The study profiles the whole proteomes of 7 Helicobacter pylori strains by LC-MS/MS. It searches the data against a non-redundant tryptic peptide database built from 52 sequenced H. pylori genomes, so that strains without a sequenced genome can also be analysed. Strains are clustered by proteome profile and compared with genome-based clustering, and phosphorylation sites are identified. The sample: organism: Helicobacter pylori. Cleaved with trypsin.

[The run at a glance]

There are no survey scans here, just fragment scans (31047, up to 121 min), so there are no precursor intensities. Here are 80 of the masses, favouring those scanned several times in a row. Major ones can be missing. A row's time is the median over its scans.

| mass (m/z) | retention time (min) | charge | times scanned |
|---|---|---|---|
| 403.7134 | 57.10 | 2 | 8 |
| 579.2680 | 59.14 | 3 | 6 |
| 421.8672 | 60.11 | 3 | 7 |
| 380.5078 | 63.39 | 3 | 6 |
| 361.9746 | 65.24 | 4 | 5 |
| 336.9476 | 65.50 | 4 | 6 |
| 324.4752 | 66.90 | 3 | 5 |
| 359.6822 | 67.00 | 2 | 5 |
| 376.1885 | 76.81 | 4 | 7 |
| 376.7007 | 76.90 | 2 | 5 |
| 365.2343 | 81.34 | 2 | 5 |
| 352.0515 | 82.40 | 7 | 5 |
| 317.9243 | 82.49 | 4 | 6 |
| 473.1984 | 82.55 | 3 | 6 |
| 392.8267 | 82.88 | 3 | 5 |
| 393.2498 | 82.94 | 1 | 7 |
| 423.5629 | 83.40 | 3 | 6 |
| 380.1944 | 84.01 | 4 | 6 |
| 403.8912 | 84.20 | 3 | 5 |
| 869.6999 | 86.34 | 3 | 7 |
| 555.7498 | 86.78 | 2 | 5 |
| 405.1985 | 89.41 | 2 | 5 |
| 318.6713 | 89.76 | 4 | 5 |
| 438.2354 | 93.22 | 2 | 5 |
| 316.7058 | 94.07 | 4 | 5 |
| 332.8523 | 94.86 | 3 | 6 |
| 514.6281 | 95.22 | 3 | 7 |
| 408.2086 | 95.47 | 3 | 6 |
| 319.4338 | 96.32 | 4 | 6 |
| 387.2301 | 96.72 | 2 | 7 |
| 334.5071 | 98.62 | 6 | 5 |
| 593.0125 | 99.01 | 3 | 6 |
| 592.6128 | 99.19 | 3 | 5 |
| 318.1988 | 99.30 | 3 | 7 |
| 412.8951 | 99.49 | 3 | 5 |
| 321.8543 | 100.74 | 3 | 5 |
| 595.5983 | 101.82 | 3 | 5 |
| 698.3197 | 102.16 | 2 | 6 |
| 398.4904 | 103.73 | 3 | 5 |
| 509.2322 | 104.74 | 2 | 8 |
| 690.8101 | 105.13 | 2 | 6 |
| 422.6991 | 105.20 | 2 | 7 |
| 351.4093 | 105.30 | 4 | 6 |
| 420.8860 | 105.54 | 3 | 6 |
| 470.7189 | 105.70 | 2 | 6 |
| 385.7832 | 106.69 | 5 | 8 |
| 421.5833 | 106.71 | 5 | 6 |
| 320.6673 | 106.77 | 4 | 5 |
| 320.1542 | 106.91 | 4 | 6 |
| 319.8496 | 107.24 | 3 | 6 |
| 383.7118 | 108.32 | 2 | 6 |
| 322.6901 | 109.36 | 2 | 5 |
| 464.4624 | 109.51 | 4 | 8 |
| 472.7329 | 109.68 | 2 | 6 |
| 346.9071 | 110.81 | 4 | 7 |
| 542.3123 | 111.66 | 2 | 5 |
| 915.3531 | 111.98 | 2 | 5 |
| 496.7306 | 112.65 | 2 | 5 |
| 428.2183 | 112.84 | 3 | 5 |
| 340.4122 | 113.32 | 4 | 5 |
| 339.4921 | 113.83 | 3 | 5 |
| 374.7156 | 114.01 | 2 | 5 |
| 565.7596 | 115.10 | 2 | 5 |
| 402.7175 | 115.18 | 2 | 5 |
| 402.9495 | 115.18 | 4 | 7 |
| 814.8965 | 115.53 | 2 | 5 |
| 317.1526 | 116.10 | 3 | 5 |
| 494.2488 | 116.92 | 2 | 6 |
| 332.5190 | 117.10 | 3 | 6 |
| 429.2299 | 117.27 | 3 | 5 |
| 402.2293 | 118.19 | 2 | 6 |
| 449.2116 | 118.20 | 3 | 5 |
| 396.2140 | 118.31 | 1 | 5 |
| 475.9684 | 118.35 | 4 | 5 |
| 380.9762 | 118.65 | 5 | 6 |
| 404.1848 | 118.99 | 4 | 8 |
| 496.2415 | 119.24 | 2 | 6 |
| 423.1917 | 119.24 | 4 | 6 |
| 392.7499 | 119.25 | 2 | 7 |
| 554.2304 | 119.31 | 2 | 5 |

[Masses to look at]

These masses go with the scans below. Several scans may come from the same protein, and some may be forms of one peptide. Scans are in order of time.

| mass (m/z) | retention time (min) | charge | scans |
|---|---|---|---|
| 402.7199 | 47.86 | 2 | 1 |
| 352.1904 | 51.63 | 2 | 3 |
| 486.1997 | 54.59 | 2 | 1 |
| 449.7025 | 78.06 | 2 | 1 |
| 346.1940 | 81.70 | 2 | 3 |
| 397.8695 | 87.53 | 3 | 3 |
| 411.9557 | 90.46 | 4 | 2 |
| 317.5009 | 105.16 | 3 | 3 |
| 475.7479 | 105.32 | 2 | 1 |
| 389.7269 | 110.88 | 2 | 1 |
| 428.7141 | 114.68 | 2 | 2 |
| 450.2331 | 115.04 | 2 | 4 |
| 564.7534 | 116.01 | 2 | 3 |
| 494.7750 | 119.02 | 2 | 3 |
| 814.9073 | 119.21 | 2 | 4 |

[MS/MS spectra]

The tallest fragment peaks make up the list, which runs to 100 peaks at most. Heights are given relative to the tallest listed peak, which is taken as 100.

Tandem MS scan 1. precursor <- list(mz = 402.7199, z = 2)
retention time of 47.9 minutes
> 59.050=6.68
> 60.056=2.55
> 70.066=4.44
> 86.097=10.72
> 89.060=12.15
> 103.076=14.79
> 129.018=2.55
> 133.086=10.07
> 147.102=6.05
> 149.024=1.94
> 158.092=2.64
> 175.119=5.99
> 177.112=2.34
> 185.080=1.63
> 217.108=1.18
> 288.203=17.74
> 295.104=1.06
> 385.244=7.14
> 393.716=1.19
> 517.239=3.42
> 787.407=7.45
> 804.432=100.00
Fragment assignments:
| m/z | ion |
|---|---|
| 175.119 | y1 |
| 288.203 | y2 |
| 517.239 | b5 |
| 158.092 | y1-NH3 |
| 393.716 | precursor-H2O²⁺ |
| 804.432 | precursor |
| 86.097 | imm(L/I) |
Match: RSGSEIR
Confidence in the match: highly likely

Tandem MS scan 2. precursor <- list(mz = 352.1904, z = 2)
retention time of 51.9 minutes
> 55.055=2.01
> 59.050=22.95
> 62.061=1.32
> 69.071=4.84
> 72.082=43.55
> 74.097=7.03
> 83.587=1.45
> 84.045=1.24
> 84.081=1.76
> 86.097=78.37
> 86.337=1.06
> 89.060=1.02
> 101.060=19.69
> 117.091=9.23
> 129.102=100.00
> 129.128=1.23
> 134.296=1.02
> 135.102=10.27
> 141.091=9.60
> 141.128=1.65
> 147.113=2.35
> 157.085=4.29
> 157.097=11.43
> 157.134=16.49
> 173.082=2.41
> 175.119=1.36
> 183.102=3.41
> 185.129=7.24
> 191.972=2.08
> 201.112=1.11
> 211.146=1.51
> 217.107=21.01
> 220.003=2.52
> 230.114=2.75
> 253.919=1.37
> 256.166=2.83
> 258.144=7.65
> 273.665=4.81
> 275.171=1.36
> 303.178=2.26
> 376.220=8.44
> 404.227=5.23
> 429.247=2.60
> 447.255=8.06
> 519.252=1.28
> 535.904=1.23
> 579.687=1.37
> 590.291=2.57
Fragment assignments:
| m/z | ion |
|---|---|
| 175.119 | y1 |
| 303.178 | y3 |
| 404.227 | y4 |
| 519.252 | y5 |
| 590.291 | y6 |
| 185.129 | b2 |
| 157.134 | a2 |
| 230.114 | int TAG |
| 86.097 | imm(L/I) |
Match: IADTAGR
Confidence in the match: highly likely

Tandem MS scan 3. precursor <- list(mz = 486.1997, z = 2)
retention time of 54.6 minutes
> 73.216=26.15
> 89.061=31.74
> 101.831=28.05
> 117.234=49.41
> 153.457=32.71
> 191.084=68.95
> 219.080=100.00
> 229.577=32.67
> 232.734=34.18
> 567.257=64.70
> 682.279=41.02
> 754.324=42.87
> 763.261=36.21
Fragment assignments:
| m/z | ion |
|---|---|
| 567.257 | y5 |
| 682.279 | y6 |
| 219.080 | b2 |
| 191.084 | a2 |
Match: M(ox)AADMSSSR
Confidence in the match: highly likely

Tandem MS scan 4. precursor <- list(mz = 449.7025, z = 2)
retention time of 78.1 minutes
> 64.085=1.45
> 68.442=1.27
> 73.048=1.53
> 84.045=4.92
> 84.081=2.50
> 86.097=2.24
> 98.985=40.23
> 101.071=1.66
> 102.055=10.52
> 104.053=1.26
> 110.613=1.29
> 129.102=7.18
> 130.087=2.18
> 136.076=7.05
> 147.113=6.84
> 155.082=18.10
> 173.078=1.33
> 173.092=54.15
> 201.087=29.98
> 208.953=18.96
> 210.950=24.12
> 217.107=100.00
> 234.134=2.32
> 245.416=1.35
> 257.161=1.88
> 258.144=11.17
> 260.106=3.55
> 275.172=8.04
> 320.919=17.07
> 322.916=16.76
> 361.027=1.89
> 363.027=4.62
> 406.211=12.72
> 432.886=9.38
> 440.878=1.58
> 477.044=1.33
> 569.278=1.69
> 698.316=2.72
Fragment assignments:
| m/z | ion |
|---|---|
| 147.113 | y1 |
| 275.172 | y2 |
| 406.211 | y3 |
| 569.278 | y4 |
| 698.316 | y5 |
| 201.087 | b2 |
| 129.102 | y1-H2O |
| 130.087 | y1-NH3 |
| 257.161 | y2-H2O |
| 258.144 | y2-NH3 |
| 173.092 | a2 |
| 84.045 | imm(E-H2O) |
| 84.081 | imm(K-NH3) |
| 101.071 | imm(Q) |
| 102.055 | imm(E) |
| 104.053 | imm(M) |
| 136.076 | imm(Y) |
Match: AEEYMQK
Confidence in the match: almost certain

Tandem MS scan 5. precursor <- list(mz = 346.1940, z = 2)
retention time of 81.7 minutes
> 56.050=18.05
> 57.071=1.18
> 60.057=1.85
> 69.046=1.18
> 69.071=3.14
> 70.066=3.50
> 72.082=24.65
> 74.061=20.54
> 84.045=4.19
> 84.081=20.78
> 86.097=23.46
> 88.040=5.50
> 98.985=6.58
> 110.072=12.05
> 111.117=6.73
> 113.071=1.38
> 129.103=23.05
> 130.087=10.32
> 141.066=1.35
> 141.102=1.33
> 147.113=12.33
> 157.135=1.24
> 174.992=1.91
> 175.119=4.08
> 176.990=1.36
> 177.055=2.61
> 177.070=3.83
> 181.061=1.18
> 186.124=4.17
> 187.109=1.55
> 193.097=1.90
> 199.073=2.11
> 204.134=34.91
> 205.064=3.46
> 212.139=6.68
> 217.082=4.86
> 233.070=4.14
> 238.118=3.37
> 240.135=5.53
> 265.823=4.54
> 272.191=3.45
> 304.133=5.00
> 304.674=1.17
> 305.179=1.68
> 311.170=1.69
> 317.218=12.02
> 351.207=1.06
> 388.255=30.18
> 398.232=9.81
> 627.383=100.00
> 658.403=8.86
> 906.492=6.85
Fragment assignments:
| m/z | ion |
|---|---|
| 147.113 | y1 |
| 204.134 | y2 |
| 317.218 | y3 |
| 388.255 | y4 |
| 205.064 | b2 |
| 304.133 | b3 |
| 129.103 | y1-H2O |
| 130.087 | y1-NH3 |
| 186.124 | y2-H2O |
| 187.109 | y2-NH3 |
| 141.066 | b2-CH4SO |
| 240.135 | b3-CH4SO |
| 311.170 | b4-CH4SO |
| 177.070 | a2 |
| 72.082 | imm(V) |
| 84.081 | imm(K-NH3) |
| 86.097 | imm(L/I) |
Match: M(ox)GVALGK
Confidence in the match: almost certain

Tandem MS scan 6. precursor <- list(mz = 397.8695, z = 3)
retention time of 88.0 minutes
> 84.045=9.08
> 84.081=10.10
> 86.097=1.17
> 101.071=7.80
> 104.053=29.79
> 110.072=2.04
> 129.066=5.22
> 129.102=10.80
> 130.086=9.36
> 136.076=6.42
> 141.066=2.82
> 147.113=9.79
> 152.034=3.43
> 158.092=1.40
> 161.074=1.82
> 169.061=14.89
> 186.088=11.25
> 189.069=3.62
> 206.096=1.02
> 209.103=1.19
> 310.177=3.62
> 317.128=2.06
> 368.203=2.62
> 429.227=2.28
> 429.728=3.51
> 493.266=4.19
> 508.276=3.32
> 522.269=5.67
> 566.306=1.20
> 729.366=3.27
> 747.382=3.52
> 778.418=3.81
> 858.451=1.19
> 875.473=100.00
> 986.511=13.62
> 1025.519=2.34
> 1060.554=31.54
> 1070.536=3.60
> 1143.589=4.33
Fragment assignments:
| m/z | ion |
|---|---|
| 147.113 | y1 |
| 310.177 | y2 |
| 508.276 | y4 |
| 778.418 | y6 |
| 875.473 | y7 |
| 1060.554 | y9 |
| 189.069 | b2 |
| 317.128 | b3 |
| 129.102 | y1-H2O |
| 130.086 | y1-NH3 |
| 858.451 | y7-NH3 |
| 429.728 | y7-NH3²⁺ |
| 986.511 | y8-NH3 |
| 493.266 | y8-H2O²⁺ |
| 522.269 | y9-NH3²⁺ |
| 161.074 | a2 |
| 158.092 | int GQ-CO |
| 186.088 | int GQ |
| 368.203 | int PNR |
| 566.306 | int PNRPT |
| 729.366 | int PNRPTY |
| 84.045 | imm(Q-NH3) |
| 84.081 | imm(K-NH3) |
| 101.071 | imm(Q) |
| 104.053 | imm(M) |
| 136.076 | imm(Y) |
Match: MGQPNRPTYK
Confidence in the match: almost certain

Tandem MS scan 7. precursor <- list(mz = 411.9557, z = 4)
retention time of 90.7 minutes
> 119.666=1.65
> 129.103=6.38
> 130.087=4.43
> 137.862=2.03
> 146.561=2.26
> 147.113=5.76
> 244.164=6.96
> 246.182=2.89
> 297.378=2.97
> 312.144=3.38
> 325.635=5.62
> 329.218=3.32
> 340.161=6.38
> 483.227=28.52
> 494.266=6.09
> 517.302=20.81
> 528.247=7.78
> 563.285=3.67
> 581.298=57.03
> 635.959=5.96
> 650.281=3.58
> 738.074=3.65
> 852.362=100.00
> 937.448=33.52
Fragment assignments:
| m/z | ion |
|---|---|
| 147.113 | y1 |
| 246.182 | y2 |
| 494.266 | y4 |
| 581.298 | y5 |
| 340.161 | b3 |
| 852.362 | b9 |
| 483.227 | b10²⁺ |
| 129.103 | y1-H2O |
| 130.087 | y1-NH3 |
| 329.218 | y3-CH4SO |
| 517.302 | y5-CH4SO |
| 563.285 | y5-H2O |
Match: TTHSSHSGGLVSTM(ox)VK
Confidence in the match: highly likely

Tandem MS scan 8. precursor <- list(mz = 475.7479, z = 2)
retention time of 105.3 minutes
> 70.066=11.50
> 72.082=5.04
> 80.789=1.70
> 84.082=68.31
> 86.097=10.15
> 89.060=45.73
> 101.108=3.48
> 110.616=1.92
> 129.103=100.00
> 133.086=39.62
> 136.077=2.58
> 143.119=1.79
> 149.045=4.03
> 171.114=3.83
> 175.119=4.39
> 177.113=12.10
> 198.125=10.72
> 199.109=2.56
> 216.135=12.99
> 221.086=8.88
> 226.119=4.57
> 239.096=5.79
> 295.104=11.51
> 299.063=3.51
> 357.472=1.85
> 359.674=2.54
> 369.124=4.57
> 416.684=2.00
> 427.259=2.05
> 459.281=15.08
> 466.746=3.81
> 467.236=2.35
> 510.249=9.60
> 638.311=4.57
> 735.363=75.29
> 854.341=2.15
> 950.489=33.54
Fragment assignments:
| m/z | ion |
|---|---|
| 175.119 | y1 |
| 510.249 | y4 |
| 638.311 | y5 |
| 735.363 | y6 |
| 216.135 | b2 |
| 359.674 | y6-NH3²⁺ |
| 198.125 | b2-H2O |
| 199.109 | b2-NH3 |
| 101.108 | a1 |
| 466.746 | precursor-H2O²⁺ |
| 467.236 | precursor-NH3²⁺ |
| 950.489 | precursor |
| 70.066 | imm(P) |
| 84.082 | imm(K-NH3) |
Match: KSPQFGMR
Confidence in the match: almost certain

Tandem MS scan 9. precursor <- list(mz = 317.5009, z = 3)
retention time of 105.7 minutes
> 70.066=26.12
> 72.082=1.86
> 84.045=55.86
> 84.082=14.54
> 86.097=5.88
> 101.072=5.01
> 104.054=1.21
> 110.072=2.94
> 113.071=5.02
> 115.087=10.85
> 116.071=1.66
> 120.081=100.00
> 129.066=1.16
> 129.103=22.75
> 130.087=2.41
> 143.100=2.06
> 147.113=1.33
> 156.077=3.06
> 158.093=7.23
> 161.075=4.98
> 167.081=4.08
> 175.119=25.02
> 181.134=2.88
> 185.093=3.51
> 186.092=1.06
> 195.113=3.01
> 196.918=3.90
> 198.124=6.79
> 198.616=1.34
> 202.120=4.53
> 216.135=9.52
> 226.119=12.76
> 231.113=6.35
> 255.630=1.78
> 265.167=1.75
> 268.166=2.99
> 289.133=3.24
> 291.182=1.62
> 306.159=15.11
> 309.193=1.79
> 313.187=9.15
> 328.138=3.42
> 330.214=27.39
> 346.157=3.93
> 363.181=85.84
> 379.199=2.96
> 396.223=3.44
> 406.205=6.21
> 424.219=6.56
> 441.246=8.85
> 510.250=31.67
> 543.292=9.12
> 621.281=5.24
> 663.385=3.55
The same neutral mass as scan 8, in a different charge state and at about the same time. The peaks in common include that scan's b2, y1 and y4.
Fragment assignments:
| m/z | ion |
|---|---|
| 175.119 | y1 |
| 306.159 | y2 |
| 363.181 | y3 |
| 510.250 | y4 |
| 255.630 | y4²⁺ |
| 216.135 | b2 |
| 313.187 | b3 |
| 441.246 | b4 |
| 158.093 | y1-NH3 |
| 289.133 | y2-NH3 |
| 346.157 | y3-NH3 |
| 621.281 | y5-NH3 |
| 198.124 | b2-H2O |
| 424.219 | b4-NH3 |
| 167.081 | int SP-H2O |
| 185.093 | int SP |
| 226.119 | int PQ |
| 70.066 | imm(P) |
| 84.045 | imm(Q-NH3) |
| 84.082 | imm(K-NH3) |
| 101.072 | imm(Q) |
| 104.054 | imm(M) |
| 120.081 | imm(F) |
Match: KSPQFGMR
Confidence in the match: almost certain

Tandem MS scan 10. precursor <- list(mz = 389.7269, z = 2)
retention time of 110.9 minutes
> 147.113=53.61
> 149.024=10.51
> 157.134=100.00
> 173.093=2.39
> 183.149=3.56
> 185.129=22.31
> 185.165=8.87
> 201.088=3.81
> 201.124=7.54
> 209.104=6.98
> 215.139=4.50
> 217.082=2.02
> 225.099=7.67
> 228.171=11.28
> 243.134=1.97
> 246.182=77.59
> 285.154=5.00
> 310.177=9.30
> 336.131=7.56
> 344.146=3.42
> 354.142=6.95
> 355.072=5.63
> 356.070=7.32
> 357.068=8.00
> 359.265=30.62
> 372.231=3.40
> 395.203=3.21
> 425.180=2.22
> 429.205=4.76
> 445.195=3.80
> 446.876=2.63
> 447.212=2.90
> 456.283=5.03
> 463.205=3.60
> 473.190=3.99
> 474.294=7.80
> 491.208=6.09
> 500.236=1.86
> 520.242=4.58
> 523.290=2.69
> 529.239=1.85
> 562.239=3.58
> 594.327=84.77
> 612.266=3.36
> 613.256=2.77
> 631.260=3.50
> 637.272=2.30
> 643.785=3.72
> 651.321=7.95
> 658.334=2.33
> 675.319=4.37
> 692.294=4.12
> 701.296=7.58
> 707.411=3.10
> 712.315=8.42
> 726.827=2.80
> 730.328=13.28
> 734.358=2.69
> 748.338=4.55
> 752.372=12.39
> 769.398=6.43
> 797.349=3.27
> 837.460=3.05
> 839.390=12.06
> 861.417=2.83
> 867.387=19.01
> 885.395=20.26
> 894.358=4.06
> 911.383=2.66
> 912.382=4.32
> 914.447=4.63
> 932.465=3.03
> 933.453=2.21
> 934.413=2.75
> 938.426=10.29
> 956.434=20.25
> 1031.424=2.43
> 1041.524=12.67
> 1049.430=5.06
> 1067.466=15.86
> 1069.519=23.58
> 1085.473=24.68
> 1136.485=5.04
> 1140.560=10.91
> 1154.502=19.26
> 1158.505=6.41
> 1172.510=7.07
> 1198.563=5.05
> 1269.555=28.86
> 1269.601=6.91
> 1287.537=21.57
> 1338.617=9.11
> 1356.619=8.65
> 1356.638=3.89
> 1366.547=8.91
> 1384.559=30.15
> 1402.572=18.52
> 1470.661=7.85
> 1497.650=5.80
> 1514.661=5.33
Fragment assignments:
| m/z | ion |
|---|---|
| 147.113 | y1 |
| 310.177 | y2 |
| 523.290 | y4 |
| 594.327 | y5 |
| 707.411 | y6 |
| 185.129 | b2 |
| 157.134 | a2 |
| 228.171 | a3 |
| 285.154 | int ANV |
Match: AIANVYK
Confidence in the match: highly likely

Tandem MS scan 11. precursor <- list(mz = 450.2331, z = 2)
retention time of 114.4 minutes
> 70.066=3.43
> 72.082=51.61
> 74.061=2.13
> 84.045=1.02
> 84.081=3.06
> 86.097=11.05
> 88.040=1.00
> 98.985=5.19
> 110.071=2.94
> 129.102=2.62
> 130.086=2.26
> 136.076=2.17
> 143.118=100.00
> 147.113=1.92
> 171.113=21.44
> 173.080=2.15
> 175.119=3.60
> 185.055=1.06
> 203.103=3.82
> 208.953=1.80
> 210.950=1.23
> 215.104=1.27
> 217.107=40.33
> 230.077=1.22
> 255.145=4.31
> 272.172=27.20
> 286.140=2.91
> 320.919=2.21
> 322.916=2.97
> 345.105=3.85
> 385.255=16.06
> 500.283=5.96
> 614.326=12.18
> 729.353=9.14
Fragment assignments:
| m/z | ion |
|---|---|
| 175.119 | y1 |
| 272.172 | y2 |
| 385.255 | y3 |
| 500.283 | y4 |
| 614.326 | y5 |
| 729.353 | y6 |
| 171.113 | b2 |
| 286.140 | b3 |
| 255.145 | y2-NH3 |
| 143.118 | a2 |
| 215.104 | int VD |
| 230.077 | int DN |
| 345.105 | int DND |
| 70.066 | imm(P) |
| 72.082 | imm(V) |
| 86.097 | imm(L/I) |
| 88.040 | imm(D) |
Match: AVDNDIPR
Confidence in the match: almost certain

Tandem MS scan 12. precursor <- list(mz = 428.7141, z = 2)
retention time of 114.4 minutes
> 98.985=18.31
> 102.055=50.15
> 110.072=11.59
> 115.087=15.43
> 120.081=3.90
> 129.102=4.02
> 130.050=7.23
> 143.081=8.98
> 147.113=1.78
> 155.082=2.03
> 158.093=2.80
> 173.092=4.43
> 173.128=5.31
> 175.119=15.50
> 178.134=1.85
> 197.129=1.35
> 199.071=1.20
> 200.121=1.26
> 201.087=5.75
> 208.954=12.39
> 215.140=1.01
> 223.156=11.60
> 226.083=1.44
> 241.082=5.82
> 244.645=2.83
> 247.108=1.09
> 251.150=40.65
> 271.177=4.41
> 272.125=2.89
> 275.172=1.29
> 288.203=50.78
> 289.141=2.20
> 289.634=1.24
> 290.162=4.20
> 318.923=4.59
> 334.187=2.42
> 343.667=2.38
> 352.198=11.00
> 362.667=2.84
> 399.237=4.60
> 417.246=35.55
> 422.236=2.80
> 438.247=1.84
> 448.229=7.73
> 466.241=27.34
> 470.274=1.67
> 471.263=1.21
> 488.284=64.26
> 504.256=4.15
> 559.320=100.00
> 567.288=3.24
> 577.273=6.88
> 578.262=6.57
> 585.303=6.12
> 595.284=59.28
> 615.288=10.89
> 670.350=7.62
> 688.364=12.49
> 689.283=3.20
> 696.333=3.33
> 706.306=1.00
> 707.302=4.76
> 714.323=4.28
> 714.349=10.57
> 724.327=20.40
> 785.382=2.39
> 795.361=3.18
Fragment assignments:
| m/z | ion |
|---|---|
| 147.113 | y1 |
| 275.172 | y2 |
| 422.236 | y3 |
| 585.303 | y4 |
| 714.349 | y5 |
| 785.382 | y6 |
| 143.081 | b2 |
| 272.125 | b3 |
| 129.102 | y1-H2O |
| 696.333 | y5-H2O |
| 115.087 | a2 |
| 102.055 | imm(E) |
| 120.081 | imm(F) |
Match: AAEYFQK
Confidence in the match: highly likely
Probably mixed in: HLTNEEAAEIR (3+), giving y1 175.119, b2 251.150, y2 288.203, b3 352.198, y3 417.246, b4 466.241, y4 488.284, y5 559.320, b5 595.284, y6 688.364, b6 724.327, b7 795.361

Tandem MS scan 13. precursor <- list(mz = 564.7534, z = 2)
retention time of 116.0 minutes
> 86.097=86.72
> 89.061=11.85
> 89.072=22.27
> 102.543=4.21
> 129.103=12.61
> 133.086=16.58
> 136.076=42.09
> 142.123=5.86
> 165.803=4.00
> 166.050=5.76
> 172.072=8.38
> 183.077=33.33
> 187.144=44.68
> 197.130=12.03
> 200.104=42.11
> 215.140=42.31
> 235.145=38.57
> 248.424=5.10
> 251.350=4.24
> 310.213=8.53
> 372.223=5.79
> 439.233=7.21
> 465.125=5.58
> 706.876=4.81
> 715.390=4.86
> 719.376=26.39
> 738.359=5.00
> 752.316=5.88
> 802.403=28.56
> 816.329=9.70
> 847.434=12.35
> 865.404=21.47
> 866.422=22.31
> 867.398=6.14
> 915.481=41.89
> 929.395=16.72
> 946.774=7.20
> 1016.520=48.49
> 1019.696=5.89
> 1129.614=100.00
Fragment assignments:
| m/z | ion |
|---|---|
| 439.233 | y3 |
| 816.329 | y6 |
| 929.395 | y7 |
| 200.104 | b2 |
| 752.316 | y6-CH4SO |
| 865.404 | y7-CH4SO |
| 183.077 | b2-NH3 |
| 86.097 | imm(L/I) |
| 136.076 | imm(Y) |
Match: AQIDM(ox)DTYR
Confidence in the match: highly likely

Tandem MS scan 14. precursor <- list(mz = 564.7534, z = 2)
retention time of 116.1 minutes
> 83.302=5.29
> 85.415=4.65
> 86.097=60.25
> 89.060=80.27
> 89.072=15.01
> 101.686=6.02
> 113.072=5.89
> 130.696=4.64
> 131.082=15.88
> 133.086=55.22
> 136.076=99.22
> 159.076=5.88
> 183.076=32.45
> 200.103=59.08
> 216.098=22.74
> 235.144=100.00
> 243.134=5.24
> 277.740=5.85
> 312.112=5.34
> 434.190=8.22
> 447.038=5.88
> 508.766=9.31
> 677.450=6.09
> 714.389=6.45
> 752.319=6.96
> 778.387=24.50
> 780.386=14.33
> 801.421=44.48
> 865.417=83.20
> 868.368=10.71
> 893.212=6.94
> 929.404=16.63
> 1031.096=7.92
Fragment assignments:
| m/z | ion |
|---|---|
| 929.404 | y7 |
| 200.103 | b2 |
| 752.319 | y6-CH4SO |
| 183.076 | b2-NH3 |
| 86.097 | imm(L/I) |
| 136.076 | imm(Y) |
Match: AQIDM(ox)DTYR
Confidence in the match: about even

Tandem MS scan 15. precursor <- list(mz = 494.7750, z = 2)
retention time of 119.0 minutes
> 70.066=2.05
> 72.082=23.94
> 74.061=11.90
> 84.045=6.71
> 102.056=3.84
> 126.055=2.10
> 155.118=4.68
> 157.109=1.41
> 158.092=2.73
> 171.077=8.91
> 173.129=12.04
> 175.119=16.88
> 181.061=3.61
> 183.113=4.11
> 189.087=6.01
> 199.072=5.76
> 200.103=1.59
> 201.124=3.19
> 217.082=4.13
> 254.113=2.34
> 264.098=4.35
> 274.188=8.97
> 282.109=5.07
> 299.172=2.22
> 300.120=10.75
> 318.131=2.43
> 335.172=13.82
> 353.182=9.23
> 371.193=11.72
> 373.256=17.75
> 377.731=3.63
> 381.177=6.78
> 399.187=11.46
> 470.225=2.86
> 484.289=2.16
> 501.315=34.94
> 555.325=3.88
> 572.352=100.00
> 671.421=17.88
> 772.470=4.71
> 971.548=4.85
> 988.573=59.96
Fragment assignments:
| m/z | ion |
|---|---|
| 175.119 | y1 |
| 274.188 | y2 |
| 373.256 | y3 |
| 501.315 | y4 |
| 572.352 | y5 |
| 671.421 | y6 |
| 772.470 | y7 |
| 217.082 | b2 |
| 318.131 | b3 |
| 157.109 | y1-H2O |
| 158.092 | y1-NH3 |
| 484.289 | y4-NH3 |
| 555.325 | y5-NH3 |
| 377.731 | y7-H2O²⁺ |
| 199.072 | b2-H2O |
| 300.120 | b3-H2O |
| 399.187 | b4-H2O |
| 470.225 | b5-H2O |
| 102.056 | a1 |
| 189.087 | a2 |
| 173.129 | int TV-CO |
| 183.113 | int TV-H2O |
| 200.103 | int AQ |
| 201.124 | int TV |
| 299.172 | int VAQ |
| 72.082 | imm(V) |
| 74.061 | imm(T) |
| 84.045 | imm(E-H2O) |
Match: ESTVAQVVR
Confidence in the match: almost certain

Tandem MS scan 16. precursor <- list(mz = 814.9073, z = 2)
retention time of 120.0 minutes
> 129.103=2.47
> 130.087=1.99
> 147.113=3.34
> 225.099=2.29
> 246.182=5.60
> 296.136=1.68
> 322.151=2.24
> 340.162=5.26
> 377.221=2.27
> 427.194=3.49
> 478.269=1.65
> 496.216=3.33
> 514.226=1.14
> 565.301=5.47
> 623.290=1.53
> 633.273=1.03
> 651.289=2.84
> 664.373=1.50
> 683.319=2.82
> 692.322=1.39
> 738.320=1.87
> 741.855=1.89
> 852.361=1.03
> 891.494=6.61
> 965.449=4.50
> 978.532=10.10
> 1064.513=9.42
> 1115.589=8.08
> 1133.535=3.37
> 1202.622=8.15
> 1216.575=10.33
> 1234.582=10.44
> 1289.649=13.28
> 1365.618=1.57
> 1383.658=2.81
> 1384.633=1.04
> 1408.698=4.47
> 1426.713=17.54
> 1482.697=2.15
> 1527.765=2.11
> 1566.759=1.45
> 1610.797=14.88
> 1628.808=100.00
Relative to scan 7, this peptide measures about 15.99 Da lighter. The peaks in common include that scan's b3, b9, y1 and y2. Moved by the same mass: scan 7's y4 to 478.269, y5 to 565.301.
Fragment assignments:
| m/z | ion |
|---|---|
| 147.113 | y1 |
| 246.182 | y2 |
| 377.221 | y3 |
| 478.269 | y4 |
| 565.301 | y5 |
| 664.373 | y6 |
| 891.494 | y9 |
| 978.532 | y10 |
| 1115.589 | y11 |
| 1202.622 | y12 |
| 1289.649 | y13 |
| 1426.713 | y14 |
| 1527.765 | y15 |
| 340.162 | b3 |
| 427.194 | b4 |
| 514.226 | b5 |
| 651.289 | b6 |
| 738.320 | b7 |
| 852.361 | b9 |
| 965.449 | b10 |
| 1064.513 | b11 |
| 692.322 | b14²⁺ |
| 1482.697 | b15 |
| 741.855 | b15²⁺ |
| 129.103 | y1-H2O |
| 130.087 | y1-NH3 |
| 1408.698 | y14-H2O |
| 322.151 | b3-H2O |
| 496.216 | b5-H2O |
| 633.273 | b6-H2O |
| 1133.535 | b12-H2O |
| 1234.582 | b13-H2O |
| 1365.618 | b14-H2O |
| 683.319 | b14-H2O²⁺ |
| 623.290 | a6 |
| 1628.808 | precursor |
| 225.099 | int HS |
Match: TTHSSHSGGLVSTMVK
Confidence in the match: almost certain

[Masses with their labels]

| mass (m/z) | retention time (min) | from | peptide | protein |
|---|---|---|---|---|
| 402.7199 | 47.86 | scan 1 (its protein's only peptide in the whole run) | RSGSEIR | rpsJ (rests on one peptide) |
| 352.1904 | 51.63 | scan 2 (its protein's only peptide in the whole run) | IADTAGR | rpmE (rests on one peptide) |
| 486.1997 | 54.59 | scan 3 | M(ox)AADMSSSR | beta-lactamase (A5JGJ1) |
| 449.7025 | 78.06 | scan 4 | AEEYMQK | beta-lactamase (A5JGJ1) |
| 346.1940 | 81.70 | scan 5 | M(ox)GVALGK | fusA |
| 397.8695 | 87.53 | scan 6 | MGQPNRPTYK | a variant or close relative of NAD(P)/FAD-dependent oxidoreductase (A0AAW8XE08) |
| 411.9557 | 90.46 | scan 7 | TTHSSHSGGLVSTM(ox)VK | hpaA |
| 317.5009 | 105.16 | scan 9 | KSPQFGMR | Uncharacterized protein (A0A086RS75) |
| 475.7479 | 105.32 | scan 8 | KSPQFGMR | Uncharacterized protein (A0A086RS75) |
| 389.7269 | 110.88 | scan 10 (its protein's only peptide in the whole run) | AIANVYK | bamD (rests on one peptide) |
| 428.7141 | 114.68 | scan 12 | AAEYFQK | beta-lactamase (A5JGJ1) |
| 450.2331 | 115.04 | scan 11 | AVDNDIPR | beta-lactamase (A5JGJ1) |
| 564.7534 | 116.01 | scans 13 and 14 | AQIDM(ox)DTYR | mnmG |
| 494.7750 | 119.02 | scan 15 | ESTVAQVVR | atpA |
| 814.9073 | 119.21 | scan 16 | TTHSSHSGGLVSTMVK | hpaA |

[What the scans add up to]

- Scans 3, 4, 11 and 12: 4 peptides of beta-lactamase (hp1117, A5JGJ1). These scans cover residues 87-101, 204-212 and 234-240 of its 258 residues.